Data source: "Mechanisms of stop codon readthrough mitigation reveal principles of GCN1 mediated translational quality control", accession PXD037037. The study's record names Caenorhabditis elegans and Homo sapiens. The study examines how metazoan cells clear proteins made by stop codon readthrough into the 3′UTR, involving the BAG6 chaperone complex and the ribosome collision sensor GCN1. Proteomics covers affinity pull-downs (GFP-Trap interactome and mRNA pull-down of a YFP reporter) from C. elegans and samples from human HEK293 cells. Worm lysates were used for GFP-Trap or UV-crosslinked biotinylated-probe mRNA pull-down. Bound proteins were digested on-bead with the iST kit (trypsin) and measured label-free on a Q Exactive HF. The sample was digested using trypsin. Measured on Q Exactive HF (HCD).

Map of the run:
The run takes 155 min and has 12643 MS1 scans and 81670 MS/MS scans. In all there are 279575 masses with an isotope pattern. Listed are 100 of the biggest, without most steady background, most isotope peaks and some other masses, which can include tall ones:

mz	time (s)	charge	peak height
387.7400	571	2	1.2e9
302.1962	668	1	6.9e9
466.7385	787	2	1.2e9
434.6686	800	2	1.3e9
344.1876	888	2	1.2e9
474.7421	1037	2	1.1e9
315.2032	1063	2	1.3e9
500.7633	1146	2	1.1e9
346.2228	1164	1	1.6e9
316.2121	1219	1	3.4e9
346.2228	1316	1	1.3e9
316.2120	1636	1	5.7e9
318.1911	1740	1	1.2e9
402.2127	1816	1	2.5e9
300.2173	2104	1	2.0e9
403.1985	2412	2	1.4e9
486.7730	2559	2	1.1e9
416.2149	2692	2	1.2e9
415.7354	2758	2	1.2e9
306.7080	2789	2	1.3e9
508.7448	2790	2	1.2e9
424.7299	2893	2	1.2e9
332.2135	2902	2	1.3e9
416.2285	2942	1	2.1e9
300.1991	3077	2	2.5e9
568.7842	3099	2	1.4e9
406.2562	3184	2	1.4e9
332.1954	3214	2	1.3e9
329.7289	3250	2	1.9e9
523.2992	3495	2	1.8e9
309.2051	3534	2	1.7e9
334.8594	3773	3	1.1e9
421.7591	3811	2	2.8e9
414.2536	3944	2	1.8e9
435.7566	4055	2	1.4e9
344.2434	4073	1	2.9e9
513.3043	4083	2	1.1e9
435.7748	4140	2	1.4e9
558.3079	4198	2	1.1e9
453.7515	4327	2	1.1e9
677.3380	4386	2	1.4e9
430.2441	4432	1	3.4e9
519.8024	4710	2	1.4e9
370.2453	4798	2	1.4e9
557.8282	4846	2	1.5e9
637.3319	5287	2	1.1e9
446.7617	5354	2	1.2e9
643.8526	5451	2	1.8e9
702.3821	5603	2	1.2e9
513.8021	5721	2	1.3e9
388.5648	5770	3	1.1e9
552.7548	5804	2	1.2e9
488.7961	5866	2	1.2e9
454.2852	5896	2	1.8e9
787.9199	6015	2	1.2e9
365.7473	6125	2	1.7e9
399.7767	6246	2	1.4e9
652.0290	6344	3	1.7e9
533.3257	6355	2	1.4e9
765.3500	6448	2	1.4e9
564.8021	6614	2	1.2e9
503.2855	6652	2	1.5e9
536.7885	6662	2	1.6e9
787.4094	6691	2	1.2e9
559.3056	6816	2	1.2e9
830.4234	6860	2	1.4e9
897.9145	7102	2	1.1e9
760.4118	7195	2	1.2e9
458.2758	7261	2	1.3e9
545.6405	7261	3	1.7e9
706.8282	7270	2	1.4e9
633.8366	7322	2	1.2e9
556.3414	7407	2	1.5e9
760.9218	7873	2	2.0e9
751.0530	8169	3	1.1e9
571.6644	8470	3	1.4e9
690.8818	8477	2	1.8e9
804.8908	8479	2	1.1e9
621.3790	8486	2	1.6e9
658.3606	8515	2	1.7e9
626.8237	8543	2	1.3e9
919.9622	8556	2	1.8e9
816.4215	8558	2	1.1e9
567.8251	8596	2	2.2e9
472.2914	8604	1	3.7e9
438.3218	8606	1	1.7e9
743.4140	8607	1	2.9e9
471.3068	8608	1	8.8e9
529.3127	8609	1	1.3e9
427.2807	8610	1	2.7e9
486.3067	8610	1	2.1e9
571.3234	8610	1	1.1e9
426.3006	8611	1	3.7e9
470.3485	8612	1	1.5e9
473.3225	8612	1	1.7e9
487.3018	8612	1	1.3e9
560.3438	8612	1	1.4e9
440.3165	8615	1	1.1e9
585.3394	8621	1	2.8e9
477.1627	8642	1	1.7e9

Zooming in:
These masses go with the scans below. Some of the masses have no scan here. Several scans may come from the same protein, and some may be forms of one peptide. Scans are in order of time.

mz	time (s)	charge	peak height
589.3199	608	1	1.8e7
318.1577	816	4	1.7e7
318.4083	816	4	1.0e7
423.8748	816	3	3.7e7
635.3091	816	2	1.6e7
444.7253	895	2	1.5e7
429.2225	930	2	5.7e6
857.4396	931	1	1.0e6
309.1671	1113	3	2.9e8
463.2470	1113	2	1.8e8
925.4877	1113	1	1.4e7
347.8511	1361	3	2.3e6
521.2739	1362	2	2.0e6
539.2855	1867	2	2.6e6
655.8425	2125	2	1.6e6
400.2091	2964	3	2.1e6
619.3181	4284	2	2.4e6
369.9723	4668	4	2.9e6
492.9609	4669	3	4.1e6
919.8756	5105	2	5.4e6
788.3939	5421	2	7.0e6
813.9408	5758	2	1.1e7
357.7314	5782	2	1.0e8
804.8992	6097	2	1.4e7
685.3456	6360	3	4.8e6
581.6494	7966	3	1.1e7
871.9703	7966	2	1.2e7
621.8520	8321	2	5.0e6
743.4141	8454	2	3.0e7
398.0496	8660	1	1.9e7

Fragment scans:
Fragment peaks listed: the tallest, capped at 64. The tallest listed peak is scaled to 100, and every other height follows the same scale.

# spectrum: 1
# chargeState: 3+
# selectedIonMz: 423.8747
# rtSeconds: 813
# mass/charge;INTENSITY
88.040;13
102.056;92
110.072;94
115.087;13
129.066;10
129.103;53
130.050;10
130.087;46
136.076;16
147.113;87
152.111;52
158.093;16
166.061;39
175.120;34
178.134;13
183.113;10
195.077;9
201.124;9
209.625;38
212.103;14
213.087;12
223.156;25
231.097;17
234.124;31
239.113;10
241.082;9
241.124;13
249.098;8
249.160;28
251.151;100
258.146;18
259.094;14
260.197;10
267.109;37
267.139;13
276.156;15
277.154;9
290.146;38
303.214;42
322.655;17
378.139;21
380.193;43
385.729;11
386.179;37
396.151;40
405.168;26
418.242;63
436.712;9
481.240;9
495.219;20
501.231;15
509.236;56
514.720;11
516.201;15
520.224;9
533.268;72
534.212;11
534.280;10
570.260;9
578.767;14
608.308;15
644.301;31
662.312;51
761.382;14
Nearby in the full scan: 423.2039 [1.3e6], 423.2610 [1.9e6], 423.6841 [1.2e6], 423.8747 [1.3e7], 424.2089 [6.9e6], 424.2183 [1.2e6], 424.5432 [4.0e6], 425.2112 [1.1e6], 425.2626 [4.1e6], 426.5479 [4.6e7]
Sequence: LHEEVEDDRK
How sure: confident, 99%
Protein: Putative H/ACA ribonucleoprotein complex subunit 4 (dkc-1, O17919)
Peak identities:
251.151	b2
110.072	H immonium
102.056	E immonium
147.113	y1
533.268	y4
418.242	y3
509.236	b4
129.103	y1-H2O
152.111	y2++
662.312	y5
130.087	y1-NH3
380.193	b3
303.214	y2
396.151	internal HEE
209.625	y3++
267.109	internal HE
386.179	y9+++
644.301	y5-H2O
223.156	a2
378.139	internal HEE-H2O
495.219	internal HEEV
322.655	y5-H2O++
231.097	internal EE-CO
608.308	b5
501.231	y8-H2O++
761.382	y6
578.767	y9++
259.094	internal EE
88.040	D immonium
267.139	y4++
239.113	internal HE-CO
241.082	internal EE-H2O
436.712	y7-H2O++
481.240	a4
249.098	internal HE-H2O

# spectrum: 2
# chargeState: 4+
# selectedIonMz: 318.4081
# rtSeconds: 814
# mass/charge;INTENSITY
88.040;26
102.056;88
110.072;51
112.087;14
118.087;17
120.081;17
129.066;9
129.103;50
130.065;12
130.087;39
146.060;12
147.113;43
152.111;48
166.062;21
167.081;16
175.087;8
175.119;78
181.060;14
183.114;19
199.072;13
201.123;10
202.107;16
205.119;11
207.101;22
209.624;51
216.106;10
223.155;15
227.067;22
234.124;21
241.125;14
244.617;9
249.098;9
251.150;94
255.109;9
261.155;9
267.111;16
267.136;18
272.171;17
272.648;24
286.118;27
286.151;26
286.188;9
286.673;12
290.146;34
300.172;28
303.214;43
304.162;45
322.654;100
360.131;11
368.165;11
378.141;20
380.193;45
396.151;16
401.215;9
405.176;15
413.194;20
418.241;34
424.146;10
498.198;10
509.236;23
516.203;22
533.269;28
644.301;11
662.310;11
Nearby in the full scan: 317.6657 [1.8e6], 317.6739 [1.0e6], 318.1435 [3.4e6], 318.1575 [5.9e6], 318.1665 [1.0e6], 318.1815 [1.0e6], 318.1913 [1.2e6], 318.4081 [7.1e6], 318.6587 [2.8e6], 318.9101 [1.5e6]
Sequence: LHEEVEDDRK picked at isotope +1
How sure: confident, 99%
Protein: Putative H/ACA ribonucleoprotein complex subunit 4 (dkc-1, O17919)
Peak identities:
322.654	y5-H2O++
251.150	b2
102.056	E immonium
110.072	H immonium
209.624	y3++
129.103	y1-H2O
152.111	y2++
380.193	b3
147.113	y1
303.214	y2
130.087	y1-NH3
418.241	y3
533.269	y4
88.040	D immonium
509.236	b4
516.203	internal EDDR
378.141	internal HEE-H2O
267.136	y4++
267.111	internal HE
396.151	internal HEE
223.155	a2
112.087	R-NH3 immonium
644.301	y5-H2O
662.310	y5
286.188	y2-NH3
401.215	y3-NH3
249.098	internal HE-H2O

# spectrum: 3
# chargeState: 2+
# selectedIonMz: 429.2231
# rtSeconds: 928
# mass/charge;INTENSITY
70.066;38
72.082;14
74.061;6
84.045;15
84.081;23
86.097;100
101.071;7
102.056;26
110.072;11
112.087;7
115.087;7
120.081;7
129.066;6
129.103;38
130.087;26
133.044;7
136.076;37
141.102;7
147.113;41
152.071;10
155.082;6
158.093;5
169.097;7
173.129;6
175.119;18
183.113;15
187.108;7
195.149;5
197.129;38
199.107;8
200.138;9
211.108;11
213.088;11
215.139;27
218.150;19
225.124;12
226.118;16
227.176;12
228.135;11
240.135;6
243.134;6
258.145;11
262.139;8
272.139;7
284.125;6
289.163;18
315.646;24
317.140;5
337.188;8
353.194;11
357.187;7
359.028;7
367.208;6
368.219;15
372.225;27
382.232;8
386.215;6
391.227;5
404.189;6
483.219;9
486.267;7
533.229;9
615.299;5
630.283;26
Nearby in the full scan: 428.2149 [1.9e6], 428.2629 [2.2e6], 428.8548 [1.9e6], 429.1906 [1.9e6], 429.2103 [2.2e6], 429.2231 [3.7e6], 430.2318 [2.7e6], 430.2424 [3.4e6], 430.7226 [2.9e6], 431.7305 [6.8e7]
Sequence: ELENPQK
How sure: probable, 90%
Protein: CDK5RAP3 protein homolog (cdkr-3, Q9U2Y2)
Peak identities:
86.097	L/I immonium
147.113	y1
70.066	P immonium
129.103	y1-H2O
215.139	a2
372.225	y3
130.087	y1-NH3
102.056	a1
84.081	K-NH3 immonium
84.045	E-H2O immonium
225.124	b2-H2O
258.145	y2-NH3
101.071	Q immonium
486.267	y4
243.134	b2

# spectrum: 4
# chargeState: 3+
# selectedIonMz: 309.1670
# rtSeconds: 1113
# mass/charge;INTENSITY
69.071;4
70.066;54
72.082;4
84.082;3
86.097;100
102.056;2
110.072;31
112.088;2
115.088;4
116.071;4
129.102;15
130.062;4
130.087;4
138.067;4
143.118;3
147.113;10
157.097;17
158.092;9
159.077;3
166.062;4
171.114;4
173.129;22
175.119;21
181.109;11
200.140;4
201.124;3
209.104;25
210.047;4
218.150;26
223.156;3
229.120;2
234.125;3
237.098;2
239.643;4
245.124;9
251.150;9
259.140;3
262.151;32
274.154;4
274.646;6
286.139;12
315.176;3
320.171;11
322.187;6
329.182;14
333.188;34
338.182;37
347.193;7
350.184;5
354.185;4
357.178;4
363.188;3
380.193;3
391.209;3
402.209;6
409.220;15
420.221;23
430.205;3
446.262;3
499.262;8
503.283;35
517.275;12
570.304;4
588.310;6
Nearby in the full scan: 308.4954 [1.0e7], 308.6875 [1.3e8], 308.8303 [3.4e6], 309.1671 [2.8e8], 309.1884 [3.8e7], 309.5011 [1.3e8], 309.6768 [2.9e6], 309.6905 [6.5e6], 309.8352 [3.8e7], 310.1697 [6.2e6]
Sequence: SLHAPSASR
How sure: confident, 99%
Protein: Large ribosomal subunit protein uL13 (rpl-13A, Q27389)
Peak identities:
86.097	L/I immonium
70.066	P immonium
338.182	b3
333.188	y3
262.151	y2
110.072	H immonium
209.104	internal HA
420.221	y4
173.129	a2
175.119	y1
409.220	b4
517.275	y5
320.171	b3-H2O
181.109	internal HA-CO
158.092	y1-NH3
251.150	internal LH
245.124	y2-NH3
499.262	y5-H2O
402.209	y4-H2O
588.310	y6
322.187	internal LHA
354.185	y7-H2O++
570.304	y6-H2O
259.140	y5++
315.176	y3-H2O
223.156	internal LH-CO
201.124	b2
159.077	internal SA
391.209	b4-H2O
363.188	y7++
112.088	R-NH3 immonium

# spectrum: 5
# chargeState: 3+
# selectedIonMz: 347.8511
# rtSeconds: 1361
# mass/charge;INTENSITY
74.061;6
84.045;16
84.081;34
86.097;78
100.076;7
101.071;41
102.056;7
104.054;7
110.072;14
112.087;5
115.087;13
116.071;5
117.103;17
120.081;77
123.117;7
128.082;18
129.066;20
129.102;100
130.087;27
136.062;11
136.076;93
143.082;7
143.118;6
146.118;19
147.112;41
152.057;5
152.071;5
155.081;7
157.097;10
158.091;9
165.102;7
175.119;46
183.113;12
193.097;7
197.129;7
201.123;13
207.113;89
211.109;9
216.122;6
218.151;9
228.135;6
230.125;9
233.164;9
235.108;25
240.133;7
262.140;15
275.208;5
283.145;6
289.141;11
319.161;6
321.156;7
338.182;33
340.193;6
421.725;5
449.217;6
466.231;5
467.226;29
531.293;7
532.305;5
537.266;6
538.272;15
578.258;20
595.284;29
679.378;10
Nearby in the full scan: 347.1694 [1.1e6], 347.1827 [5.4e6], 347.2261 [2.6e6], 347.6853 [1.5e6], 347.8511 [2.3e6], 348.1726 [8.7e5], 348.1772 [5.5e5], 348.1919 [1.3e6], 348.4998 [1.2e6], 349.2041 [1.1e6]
Sequence: GAAYFEQKK
How sure: confident, 98%
Protein: Large ribosomal subunit protein uL13 (rpl-13A, Q27389)
Peak identities:
129.102	y1-H2O
136.076	Y immonium
120.081	F immonium
101.071	a2
147.112	y1
84.081	K-NH3 immonium
130.087	y1-NH3
129.066	b2
84.045	E-H2O immonium
679.378	y5
102.056	E immonium
74.061	y1++
340.193	y5++
532.305	y4
275.208	y2
421.725	y6++

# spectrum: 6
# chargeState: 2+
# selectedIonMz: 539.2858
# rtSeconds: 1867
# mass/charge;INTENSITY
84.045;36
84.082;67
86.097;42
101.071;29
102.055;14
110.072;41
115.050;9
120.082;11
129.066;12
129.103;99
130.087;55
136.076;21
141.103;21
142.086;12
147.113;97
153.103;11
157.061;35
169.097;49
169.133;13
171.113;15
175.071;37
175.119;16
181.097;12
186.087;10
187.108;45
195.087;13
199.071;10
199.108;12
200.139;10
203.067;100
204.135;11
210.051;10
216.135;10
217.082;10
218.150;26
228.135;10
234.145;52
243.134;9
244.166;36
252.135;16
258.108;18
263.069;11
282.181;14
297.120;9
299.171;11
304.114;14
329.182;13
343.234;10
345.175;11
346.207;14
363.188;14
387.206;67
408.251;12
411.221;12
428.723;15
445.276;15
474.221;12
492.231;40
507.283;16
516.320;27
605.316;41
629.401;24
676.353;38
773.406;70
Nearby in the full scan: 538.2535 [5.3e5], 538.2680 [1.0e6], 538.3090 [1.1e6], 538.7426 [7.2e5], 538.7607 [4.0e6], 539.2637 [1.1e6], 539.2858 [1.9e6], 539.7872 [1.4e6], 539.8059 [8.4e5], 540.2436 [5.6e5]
Sequence: M(+15.99)DK(+58.01)LAVQAK
How sure: likely, 75%
Protein: Large ribosomal subunit protein uL13 (rpl-13A, Q27389), if the peptide is right
Peak identities:
129.103	y1-H2O
147.113	y1
84.082	K-NH3 immonium
130.087	y1-NH3
86.097	L/I immonium
84.045	Q-NH3 immonium
101.071	Q immonium
516.320	y5
218.150	y2
629.401	y6
507.283	precursor-CH4SO++
445.276	y4
346.207	y3
329.182	y3-NH3
408.251	y7++
299.171	internal AVQ
263.069	b2
199.071	b2-CH4SO
200.139	y2-H2O

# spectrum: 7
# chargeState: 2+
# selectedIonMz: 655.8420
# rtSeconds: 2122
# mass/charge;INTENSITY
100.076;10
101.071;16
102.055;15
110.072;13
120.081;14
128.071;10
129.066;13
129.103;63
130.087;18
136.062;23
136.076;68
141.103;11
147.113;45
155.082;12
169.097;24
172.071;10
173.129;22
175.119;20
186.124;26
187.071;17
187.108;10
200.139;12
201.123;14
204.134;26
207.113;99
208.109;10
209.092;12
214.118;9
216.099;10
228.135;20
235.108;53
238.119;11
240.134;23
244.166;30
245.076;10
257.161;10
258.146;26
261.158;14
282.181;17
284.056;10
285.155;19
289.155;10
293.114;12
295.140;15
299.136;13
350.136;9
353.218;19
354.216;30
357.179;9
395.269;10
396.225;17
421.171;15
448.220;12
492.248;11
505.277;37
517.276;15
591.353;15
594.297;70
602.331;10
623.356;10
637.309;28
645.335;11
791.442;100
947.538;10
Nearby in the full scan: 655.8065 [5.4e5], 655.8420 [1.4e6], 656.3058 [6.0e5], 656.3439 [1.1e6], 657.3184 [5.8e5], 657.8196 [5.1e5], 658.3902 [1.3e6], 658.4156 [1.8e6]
Sequence: AYEGVPAK(+57.02)YQK
How sure: likely, 75%
Protein: Large ribosomal subunit protein uL13 (rpl-13A, Q27389), if the peptide is right
Peak identities:
791.442	y6
207.113	a2
136.076	Y immonium
129.103	y1-H2O
235.108	b2
147.113	y1
354.216	internal PAK(+57.02)
258.146	y2-NH3
130.087	y1-NH3
396.225	y6++
101.071	Q immonium
421.171	b4
517.276	internal PAK(+57.02)Y
102.055	E immonium
645.335	internal PAK(+57.02)YQ
947.538	y8
623.356	y4
257.161	y2-H2O
350.136	internal YEG

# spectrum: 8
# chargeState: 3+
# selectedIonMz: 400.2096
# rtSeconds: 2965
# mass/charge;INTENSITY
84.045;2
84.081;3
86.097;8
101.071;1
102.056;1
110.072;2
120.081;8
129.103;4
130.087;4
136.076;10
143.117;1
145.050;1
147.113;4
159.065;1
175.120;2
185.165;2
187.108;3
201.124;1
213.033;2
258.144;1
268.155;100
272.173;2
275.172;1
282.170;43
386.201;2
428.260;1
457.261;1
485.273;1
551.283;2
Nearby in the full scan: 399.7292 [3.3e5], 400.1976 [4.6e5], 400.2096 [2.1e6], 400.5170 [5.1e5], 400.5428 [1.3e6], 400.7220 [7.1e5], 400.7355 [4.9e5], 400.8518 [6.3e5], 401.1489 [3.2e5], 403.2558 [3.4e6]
Sequence: VK(+58.01)GAAYFEQK
How sure: unlikely, 35%
Protein: Large ribosomal subunit protein uL13 (rpl-13A, Q27389), if the peptide is right
Peak identities:
136.076	Y immonium
120.081	F immonium
129.103	y1-H2O
147.113	y1
130.087	y1-NH3
84.081	K-NH3 immonium
386.201	y3-H2O
84.045	E-H2O immonium
551.283	y4
258.144	y2-NH3
275.172	y2
485.273	b5
102.056	E immonium
101.071	Q immonium

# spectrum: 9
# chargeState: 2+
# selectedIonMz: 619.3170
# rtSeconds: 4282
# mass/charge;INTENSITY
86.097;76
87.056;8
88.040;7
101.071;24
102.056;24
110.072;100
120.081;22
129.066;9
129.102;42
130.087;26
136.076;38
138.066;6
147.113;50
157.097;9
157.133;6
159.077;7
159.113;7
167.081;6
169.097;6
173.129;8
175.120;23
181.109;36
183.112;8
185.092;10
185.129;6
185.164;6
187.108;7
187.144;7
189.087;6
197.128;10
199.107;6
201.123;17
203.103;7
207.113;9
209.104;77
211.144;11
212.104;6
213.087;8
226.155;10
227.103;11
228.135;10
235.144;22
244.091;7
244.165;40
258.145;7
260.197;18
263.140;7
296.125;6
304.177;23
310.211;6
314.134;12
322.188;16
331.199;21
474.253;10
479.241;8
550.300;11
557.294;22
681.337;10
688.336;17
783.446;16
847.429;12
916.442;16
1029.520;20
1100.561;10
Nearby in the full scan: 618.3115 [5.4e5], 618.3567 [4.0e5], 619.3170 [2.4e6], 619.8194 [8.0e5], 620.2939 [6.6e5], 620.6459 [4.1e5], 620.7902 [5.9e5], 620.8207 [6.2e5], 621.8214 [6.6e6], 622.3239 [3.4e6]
Sequence: HAILDMPESPK
How sure: confident, 99%
Protein: CDK5RAP3 protein homolog (cdkr-3, Q9U2Y2)
Peak identities:
110.072	H immonium
209.104	b2
86.097	L/I immonium
147.113	y1
129.102	y1-H2O
244.165	y2
181.109	a2
130.087	y1-NH3
102.056	E immonium
304.177	b3-H2O
557.294	y5
331.199	y3
1029.520	y9
688.336	y6
322.188	b3
916.442	y8
314.134	internal PES
550.300	b5
227.103	internal PE
1100.561	y10
185.092	internal SP
681.337	b6
226.155	y2-H2O
157.097	internal SP-CO
88.040	D immonium
296.125	internal PES-H2O
167.081	internal SP-H2O
157.133	internal AI-CO
185.129	internal AI
199.107	internal PE-CO

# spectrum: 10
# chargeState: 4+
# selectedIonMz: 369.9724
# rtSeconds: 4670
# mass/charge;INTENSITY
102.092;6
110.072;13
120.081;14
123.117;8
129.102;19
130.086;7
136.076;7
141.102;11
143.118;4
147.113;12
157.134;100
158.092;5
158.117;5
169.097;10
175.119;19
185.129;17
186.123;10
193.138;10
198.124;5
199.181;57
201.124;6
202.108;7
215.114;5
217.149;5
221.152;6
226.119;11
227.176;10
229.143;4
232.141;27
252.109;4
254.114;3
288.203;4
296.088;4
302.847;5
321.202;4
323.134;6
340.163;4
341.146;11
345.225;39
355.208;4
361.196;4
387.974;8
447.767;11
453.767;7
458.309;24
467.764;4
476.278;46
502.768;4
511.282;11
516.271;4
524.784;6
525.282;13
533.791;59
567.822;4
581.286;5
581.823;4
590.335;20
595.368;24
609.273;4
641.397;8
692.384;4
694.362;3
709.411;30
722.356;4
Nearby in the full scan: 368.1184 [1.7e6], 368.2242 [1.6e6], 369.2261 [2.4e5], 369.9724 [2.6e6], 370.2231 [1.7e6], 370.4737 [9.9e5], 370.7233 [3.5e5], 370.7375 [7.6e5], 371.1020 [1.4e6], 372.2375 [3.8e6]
Sequence: AIIIDGK(+57.02)NHLLGR
How sure: probable, 90%
Protein: Large ribosomal subunit protein uL13 (rpl-13A, Q27389)
Peak identities:
157.134	a2
533.791	y9++
199.181	internal II-CO
476.278	y8++
345.225	y3
709.411	y6
232.141	y2
458.309	y4
595.368	y5
590.335	y10++
175.119	y1
185.129	b2
110.072	H immonium
525.282	y9-NH3++
447.767	y7++
227.176	internal II
524.784	y9-H2O++
215.114	y2-NH3
158.092	y1-NH3
581.823	y10-NH3++
467.764	y8-NH3++
252.109	internal NH
355.208	y6++
692.384	y6-NH3

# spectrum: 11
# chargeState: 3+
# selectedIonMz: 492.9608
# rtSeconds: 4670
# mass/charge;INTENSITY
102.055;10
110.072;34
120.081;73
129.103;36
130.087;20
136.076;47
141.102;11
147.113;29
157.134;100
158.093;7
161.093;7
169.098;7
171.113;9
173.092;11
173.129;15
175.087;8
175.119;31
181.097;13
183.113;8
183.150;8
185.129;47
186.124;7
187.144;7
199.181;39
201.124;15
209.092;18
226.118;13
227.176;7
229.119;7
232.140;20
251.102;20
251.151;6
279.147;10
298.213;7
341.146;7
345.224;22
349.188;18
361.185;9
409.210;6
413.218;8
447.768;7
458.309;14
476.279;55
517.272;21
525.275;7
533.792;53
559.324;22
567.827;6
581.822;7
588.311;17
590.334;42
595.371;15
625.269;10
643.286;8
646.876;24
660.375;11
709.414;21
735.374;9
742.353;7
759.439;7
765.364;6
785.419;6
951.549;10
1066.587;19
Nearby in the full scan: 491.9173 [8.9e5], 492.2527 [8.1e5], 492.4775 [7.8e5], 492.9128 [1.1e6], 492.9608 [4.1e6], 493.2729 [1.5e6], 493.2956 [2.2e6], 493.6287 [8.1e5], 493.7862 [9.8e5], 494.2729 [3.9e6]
The same neutral mass as scan 10, in a different charge state and at about the same time. Shared peaks include scan 10's y3, y4, y5, y6, y7++, y8++, y9++ and y10++.
Sequence: AIIIDGK(+57.02)NHLLGR
How sure: probable, 90%
Protein: Large ribosomal subunit protein uL13 (rpl-13A, Q27389)
Peak identities:
157.134	a2
476.279	y8++
533.792	y9++
185.129	b2
590.334	y10++
199.181	internal II-CO
110.072	H immonium
175.119	y1
646.876	y11++
345.224	y3
709.414	y6
232.140	y2
201.124	internal ID-CO
595.371	y5
458.309	y4
951.549	y8
171.113	internal LG
581.822	y10-NH3++
525.275	y9-NH3++
229.119	internal ID
298.213	b3
158.093	y1-NH3
447.768	y7++
227.176	internal II
251.151	internal HL

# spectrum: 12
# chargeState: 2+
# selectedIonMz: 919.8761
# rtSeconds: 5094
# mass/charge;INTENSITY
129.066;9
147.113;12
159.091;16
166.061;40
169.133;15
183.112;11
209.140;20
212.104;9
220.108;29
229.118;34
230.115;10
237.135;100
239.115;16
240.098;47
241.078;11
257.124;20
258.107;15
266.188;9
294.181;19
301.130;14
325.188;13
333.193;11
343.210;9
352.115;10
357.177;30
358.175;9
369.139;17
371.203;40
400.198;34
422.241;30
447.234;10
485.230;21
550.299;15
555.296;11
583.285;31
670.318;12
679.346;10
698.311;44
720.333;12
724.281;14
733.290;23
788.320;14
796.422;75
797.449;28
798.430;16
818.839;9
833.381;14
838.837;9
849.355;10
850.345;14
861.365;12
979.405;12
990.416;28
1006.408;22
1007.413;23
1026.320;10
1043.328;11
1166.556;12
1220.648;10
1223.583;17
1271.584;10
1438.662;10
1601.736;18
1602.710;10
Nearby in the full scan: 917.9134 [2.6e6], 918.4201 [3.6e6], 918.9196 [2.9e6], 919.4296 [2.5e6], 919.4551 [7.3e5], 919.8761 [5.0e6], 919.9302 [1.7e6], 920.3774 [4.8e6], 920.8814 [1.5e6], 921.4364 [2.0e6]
Sequence: no peptide assigned

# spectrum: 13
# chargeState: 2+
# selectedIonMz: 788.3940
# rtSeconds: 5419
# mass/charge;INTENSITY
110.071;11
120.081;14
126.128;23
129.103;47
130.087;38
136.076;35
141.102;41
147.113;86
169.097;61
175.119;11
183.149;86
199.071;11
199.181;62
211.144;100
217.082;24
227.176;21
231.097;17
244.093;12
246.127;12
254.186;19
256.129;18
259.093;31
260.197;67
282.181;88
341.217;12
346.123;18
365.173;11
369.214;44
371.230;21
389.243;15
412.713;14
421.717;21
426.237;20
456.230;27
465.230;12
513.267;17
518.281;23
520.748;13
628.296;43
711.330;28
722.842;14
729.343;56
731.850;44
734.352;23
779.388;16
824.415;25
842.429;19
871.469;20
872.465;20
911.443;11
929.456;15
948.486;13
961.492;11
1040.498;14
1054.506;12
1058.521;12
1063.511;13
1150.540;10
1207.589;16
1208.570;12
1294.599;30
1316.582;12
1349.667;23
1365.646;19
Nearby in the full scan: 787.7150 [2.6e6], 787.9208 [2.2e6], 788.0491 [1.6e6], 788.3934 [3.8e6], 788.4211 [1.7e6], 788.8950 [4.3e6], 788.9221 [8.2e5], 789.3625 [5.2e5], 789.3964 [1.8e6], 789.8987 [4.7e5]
Sequence: no confident match

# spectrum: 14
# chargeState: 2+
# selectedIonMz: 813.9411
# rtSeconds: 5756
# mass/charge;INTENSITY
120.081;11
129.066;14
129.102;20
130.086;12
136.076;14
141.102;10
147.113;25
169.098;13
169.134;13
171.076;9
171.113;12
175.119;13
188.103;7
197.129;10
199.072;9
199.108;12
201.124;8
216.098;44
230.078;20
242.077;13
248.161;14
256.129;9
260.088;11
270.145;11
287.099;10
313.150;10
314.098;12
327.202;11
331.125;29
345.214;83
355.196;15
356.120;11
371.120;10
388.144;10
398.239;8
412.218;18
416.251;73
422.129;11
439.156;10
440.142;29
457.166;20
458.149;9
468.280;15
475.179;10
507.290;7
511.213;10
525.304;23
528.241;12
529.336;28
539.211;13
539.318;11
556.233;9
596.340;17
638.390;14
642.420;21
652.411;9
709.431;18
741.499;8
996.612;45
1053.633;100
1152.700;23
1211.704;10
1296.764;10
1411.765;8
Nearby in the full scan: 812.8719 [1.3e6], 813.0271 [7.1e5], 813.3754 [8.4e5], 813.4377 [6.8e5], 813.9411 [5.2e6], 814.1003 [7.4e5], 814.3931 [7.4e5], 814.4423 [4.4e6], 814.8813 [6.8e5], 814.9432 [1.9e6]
Sequence: TNDGSVGPSAVIIAPTK
How sure: confident, 99%
Protein: RNA helicase (C24H12.4, O17157)
Peak identities:
1053.633	y11
345.214	y3
416.251	y4
996.612	y10
216.098	b2
331.125	b3
529.336	y5
147.113	y1
1152.700	y12
642.420	y6
230.078	internal ND
129.102	y1-H2O
457.166	b5-H2O
468.280	internal PSAVI
355.196	internal PSAV
248.161	y2
242.077	internal DGS-H2O
169.098	internal AP
199.108	internal PT
130.086	y1-NH3
314.098	b3-NH3
171.113	internal AV
260.088	internal DGS
327.202	y3-H2O
270.145	internal APT
475.179	b5
287.099	internal NDG
141.102	internal AP-CO
1296.764	y14
388.144	b4
313.150	internal GPSA
371.120	b4-NH3
256.129	internal PSA
458.149	b5-NH3
556.233	b6-H2O
199.072	b2-NH3
398.239	y4-H2O
188.103	a2

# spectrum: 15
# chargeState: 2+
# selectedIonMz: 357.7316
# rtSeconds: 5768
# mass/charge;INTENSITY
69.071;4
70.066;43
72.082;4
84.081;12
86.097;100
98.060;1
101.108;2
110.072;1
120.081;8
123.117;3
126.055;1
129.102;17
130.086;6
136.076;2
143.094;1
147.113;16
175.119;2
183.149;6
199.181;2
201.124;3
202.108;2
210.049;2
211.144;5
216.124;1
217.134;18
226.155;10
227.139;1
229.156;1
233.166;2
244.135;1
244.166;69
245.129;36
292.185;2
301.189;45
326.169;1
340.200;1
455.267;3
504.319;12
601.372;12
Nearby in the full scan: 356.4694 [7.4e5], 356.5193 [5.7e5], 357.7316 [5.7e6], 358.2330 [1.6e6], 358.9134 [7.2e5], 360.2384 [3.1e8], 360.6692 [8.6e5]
Sequence: unknown

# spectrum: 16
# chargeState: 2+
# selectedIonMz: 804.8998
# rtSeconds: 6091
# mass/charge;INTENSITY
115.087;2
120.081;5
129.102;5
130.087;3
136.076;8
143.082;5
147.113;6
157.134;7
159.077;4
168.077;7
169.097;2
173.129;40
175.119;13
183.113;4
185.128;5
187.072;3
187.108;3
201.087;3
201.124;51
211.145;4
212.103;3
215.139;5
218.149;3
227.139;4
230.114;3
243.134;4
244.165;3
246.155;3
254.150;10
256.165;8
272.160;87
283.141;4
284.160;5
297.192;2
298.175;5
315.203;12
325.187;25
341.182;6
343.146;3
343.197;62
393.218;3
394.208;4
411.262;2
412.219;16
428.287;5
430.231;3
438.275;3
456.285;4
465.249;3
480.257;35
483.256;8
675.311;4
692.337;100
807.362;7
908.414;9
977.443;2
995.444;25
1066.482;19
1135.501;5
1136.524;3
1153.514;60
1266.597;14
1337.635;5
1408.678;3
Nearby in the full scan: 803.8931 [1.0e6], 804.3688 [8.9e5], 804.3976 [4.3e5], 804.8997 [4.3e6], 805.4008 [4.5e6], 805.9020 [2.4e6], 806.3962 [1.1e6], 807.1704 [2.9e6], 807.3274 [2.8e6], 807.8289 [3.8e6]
Sequence: SIAAISASTDPDSFAR
How sure: confident, 99%
Protein: Probable ornithine aminotransferase, mitochondrial (oatr-1, Q18040)
Peak identities:
692.337	y6
272.160	b3
343.197	b4
1153.514	y11
201.124	b2
173.129	a2
480.257	y4
995.444	y9
325.187	b4-H2O
1066.482	y10
1266.597	y12
175.119	y1
315.203	a4
254.150	b3-H2O
908.414	y8
256.165	internal IAA
807.362	y7
157.134	internal IA-CO
185.128	internal IA
120.081	F immonium
428.287	a5
143.082	internal AA
1337.635	y13
1135.501	y11-H2O
675.311	y6-NH3
159.077	internal SA
456.285	b5
183.113	b2-H2O
1408.678	y14
438.275	b5-H2O
246.155	y2
244.165	a3
115.087	internal AA-CO
977.443	y9-H2O

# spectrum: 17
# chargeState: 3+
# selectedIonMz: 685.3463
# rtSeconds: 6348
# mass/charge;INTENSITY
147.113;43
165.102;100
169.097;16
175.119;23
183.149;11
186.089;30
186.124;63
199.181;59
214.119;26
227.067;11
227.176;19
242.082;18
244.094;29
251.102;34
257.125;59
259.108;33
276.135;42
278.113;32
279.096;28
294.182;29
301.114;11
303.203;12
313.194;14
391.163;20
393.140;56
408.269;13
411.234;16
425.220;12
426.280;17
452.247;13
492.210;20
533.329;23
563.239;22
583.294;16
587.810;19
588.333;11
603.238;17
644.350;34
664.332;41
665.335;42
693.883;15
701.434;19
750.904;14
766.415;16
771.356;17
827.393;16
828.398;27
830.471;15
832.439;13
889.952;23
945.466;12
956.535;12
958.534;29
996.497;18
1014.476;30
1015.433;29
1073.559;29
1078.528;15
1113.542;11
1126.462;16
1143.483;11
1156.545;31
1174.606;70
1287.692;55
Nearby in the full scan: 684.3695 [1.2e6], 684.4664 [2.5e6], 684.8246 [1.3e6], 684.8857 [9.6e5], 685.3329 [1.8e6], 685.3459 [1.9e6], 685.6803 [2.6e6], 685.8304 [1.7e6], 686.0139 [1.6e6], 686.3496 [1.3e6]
Sequence: FQDYNVLTDQELREGVK
How sure: confident, 99%
Protein: Glutaredoxin-related protein 5, mitochondrial (glrx-5, Q9XTU9)
Peak identities:
1174.606	y10
393.140	internal DYN
1287.692	y11
147.113	y1
276.135	b2
644.350	y11++
259.108	b2-NH3
1073.559	y9
958.534	y8
889.952	y15++
492.210	internal DYNV
391.163	b3
701.434	y6
587.810	y10++
830.471	y7
693.883	y12++
750.904	y13++
832.439	y14++
303.203	y3

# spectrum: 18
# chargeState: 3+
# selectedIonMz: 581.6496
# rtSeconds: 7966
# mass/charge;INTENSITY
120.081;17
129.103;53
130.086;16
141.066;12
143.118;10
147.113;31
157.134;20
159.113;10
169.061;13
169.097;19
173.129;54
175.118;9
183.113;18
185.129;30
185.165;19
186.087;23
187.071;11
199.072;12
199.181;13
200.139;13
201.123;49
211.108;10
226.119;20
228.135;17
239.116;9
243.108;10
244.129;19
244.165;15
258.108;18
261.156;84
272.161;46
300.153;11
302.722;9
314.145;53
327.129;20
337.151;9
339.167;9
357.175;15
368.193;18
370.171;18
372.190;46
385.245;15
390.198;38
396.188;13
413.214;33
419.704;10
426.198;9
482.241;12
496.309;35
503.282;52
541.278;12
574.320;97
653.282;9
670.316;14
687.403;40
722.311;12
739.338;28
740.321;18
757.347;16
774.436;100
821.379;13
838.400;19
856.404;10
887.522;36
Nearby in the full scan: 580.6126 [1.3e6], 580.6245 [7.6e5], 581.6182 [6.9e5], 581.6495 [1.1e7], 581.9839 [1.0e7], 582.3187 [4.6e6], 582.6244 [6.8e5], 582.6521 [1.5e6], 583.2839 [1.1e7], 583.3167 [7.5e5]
Sequence: ANQVQESVISLALENK
How sure: confident, 99%
Protein: RNA helicase (C24H12.4, O17157)
Peak identities:
774.436	y7
574.320	y5
261.156	y2
173.129	internal IS-CO
314.145	b3
129.103	y1-H2O
503.282	y4
201.123	internal IS
372.190	y3-H2O
272.161	internal SLA
687.403	y6
390.198	y3
887.522	y8
413.214	b4
147.113	y1
185.129	internal LA
739.338	b7-H2O
186.087	b2
157.134	internal LA-CO
244.129	y2-NH3
838.400	b8-H2O
183.113	internal IS-H2O
740.321	b7-NH3
258.108	internal QE
228.135	internal QV
130.086	y1-NH3
757.347	b7
385.245	internal ISLA
357.175	internal VQE
670.316	b6
169.061	b2-NH3
200.139	internal QV-CO
396.188	b4-NH3
541.278	b5
243.108	internal NQ
339.167	internal VQE-H2O

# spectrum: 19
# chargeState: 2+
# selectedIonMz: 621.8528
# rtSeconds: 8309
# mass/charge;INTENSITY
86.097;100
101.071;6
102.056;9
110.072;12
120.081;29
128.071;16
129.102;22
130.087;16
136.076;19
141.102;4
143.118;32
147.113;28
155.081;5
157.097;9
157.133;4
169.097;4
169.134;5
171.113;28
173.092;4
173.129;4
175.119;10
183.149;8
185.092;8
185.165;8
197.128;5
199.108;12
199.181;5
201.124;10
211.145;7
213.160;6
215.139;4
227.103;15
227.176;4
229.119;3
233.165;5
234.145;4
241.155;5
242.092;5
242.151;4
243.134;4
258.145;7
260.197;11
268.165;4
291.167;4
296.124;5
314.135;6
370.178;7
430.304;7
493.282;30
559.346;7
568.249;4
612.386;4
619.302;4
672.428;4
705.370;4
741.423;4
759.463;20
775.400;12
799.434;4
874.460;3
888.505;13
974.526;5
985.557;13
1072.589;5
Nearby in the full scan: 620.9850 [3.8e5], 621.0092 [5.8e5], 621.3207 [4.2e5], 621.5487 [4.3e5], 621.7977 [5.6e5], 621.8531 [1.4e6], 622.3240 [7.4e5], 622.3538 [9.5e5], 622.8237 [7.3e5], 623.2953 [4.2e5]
Sequence: GLSPESIEGILK
How sure: confident, 99%
Protein: DAF-16/FOXO Controlled, germline Tumor affecting (dct-16, Q9XX57)
Peak identities:
86.097	L/I immonium
143.118	a2
493.282	y9++
171.113	b2
147.113	y1
129.102	y1-H2O
759.463	y7
130.087	y1-NH3
227.103	internal PE
888.505	y8
985.557	y9
199.108	internal PE-CO
260.197	y2
201.124	internal LS
102.056	E immonium
157.097	internal SP-CO
185.092	internal SP
258.145	b3
430.304	y4
559.346	y5
314.135	internal SPE
199.181	internal IL-CO
1072.589	y10
296.124	internal SPE-H2O
215.139	internal IE-CO
243.134	internal IE
672.428	y6
227.176	internal IL
173.129	internal LS-CO

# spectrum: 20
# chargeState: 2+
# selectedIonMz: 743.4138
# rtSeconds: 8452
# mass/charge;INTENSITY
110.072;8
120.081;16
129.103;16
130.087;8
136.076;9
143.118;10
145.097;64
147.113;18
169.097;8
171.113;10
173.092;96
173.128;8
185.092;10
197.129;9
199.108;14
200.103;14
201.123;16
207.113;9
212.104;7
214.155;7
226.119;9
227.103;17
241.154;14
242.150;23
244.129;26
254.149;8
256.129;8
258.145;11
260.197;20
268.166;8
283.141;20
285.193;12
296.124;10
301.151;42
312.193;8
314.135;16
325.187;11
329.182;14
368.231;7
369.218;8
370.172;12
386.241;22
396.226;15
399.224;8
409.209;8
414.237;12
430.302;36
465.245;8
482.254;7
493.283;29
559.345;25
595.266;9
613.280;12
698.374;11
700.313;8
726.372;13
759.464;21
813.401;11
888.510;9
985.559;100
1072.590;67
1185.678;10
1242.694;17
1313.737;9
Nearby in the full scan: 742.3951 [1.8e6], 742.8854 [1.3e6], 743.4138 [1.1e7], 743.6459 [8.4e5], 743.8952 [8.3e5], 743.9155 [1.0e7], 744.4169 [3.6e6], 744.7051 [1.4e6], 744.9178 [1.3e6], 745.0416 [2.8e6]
Against scan 19, this peptide measures about 243.12 Da heavier. Shared peaks include scan 19's y2, y4, y5, y7, y8, y9, y9++ and y10. Shifted by that mass: scan 19's b2 to 414.237 (b5 here).
Sequence: TAAGLSPESIEGILK
How sure: confident, 99%
Protein: DAF-16/FOXO Controlled, germline Tumor affecting (dct-16, Q9XX57)
Peak identities:
985.559	y9
173.092	b2
1072.590	y10
145.097	a2
301.151	b4
430.302	y4
493.283	y9++
244.129	b3
559.345	y5
242.150	internal AGL
386.241	a5
759.464	y7
283.141	b4-H2O
260.197	y2
147.113	y1
1242.694	y12
227.103	internal PE
201.123	internal LS
129.103	y1-H2O
314.135	internal SPE
396.226	b5-H2O
199.108	internal PE-CO
329.182	internal AGLS
200.103	internal AAG
414.237	b5
613.280	internal PESIEG
258.145	internal GLS
185.092	internal SP
171.113	internal GL
1185.678	y11
143.118	internal GL-CO
296.124	internal SPE-H2O
888.510	y8
1313.737	y13
226.119	b3-H2O
130.087	y1-NH3
173.128	internal LS-CO

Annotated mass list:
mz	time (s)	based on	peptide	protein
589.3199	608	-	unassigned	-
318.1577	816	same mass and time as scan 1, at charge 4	LHEEVEDDRK	dkc-1
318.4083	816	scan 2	LHEEVEDDRK picked at isotope +1	dkc-1
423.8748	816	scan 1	LHEEVEDDRK	dkc-1
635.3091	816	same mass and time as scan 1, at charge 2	LHEEVEDDRK	dkc-1
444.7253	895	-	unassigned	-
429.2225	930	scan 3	ELENPQK	cdkr-3
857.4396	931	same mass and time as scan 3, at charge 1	ELENPQK	cdkr-3
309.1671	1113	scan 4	SLHAPSASR	rpl-13A
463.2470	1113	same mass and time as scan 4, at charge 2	SLHAPSASR	rpl-13A
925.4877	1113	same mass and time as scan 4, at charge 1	SLHAPSASR	rpl-13A
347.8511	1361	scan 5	GAAYFEQKK	rpl-13A
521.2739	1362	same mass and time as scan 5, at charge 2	GAAYFEQKK	rpl-13A
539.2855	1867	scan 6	M(+15.99)DK(+58.01)LAVQAK (uncertain)	rpl-13A, if the peptide is right
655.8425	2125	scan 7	AYEGVPAK(+57.02)YQK (uncertain)	rpl-13A, if the peptide is right
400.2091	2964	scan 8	VK(+58.01)GAAYFEQK (only a guess)	rpl-13A, if the peptide is right
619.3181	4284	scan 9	HAILDMPESPK	cdkr-3
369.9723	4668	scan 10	AIIIDGK(+57.02)NHLLGR	rpl-13A
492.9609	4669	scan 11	AIIIDGK(+57.02)NHLLGR	rpl-13A
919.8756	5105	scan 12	unassigned	-
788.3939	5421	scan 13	unassigned	-
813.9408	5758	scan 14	TNDGSVGPSAVIIAPTK	C24H12.4
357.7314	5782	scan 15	unassigned	-
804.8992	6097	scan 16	SIAAISASTDPDSFAR	oatr-1
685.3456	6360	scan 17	FQDYNVLTDQELREGVK	glrx-5
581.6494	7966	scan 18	ANQVQESVISLALENK	C24H12.4
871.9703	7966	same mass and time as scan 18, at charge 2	ANQVQESVISLALENK	C24H12.4
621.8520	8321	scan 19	GLSPESIEGILK	dct-16
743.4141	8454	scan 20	TAAGLSPESIEGILK	dct-16
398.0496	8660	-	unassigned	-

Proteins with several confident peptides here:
- Scans 3 and 9: 2 peptides of CDK5RAP3 protein homolog (cdkr-3, Q9U2Y2). These scans cover residues 41-51 and 388-394 of its 489 residues.
- Scans 4, 5, 10 and 11: 3 peptides of Large ribosomal subunit protein uL13 (rpl-13A, Q27389). These scans cover residues 7-19, 118-126 and 164-172 of its 202 residues. Scans 6, 7 and 8 may belong here too.
- Scans 14 and 18: 2 peptides of RNA helicase (C24H12.4, O17157). These scans cover residues 112-127 and 157-173 of its 634 residues.
- Scans 19 and 20: 2 peptides of DAF-16/FOXO Controlled, germline Tumor affecting (dct-16, Q9XX57). These scans cover residues 13-27 of its 90 residues.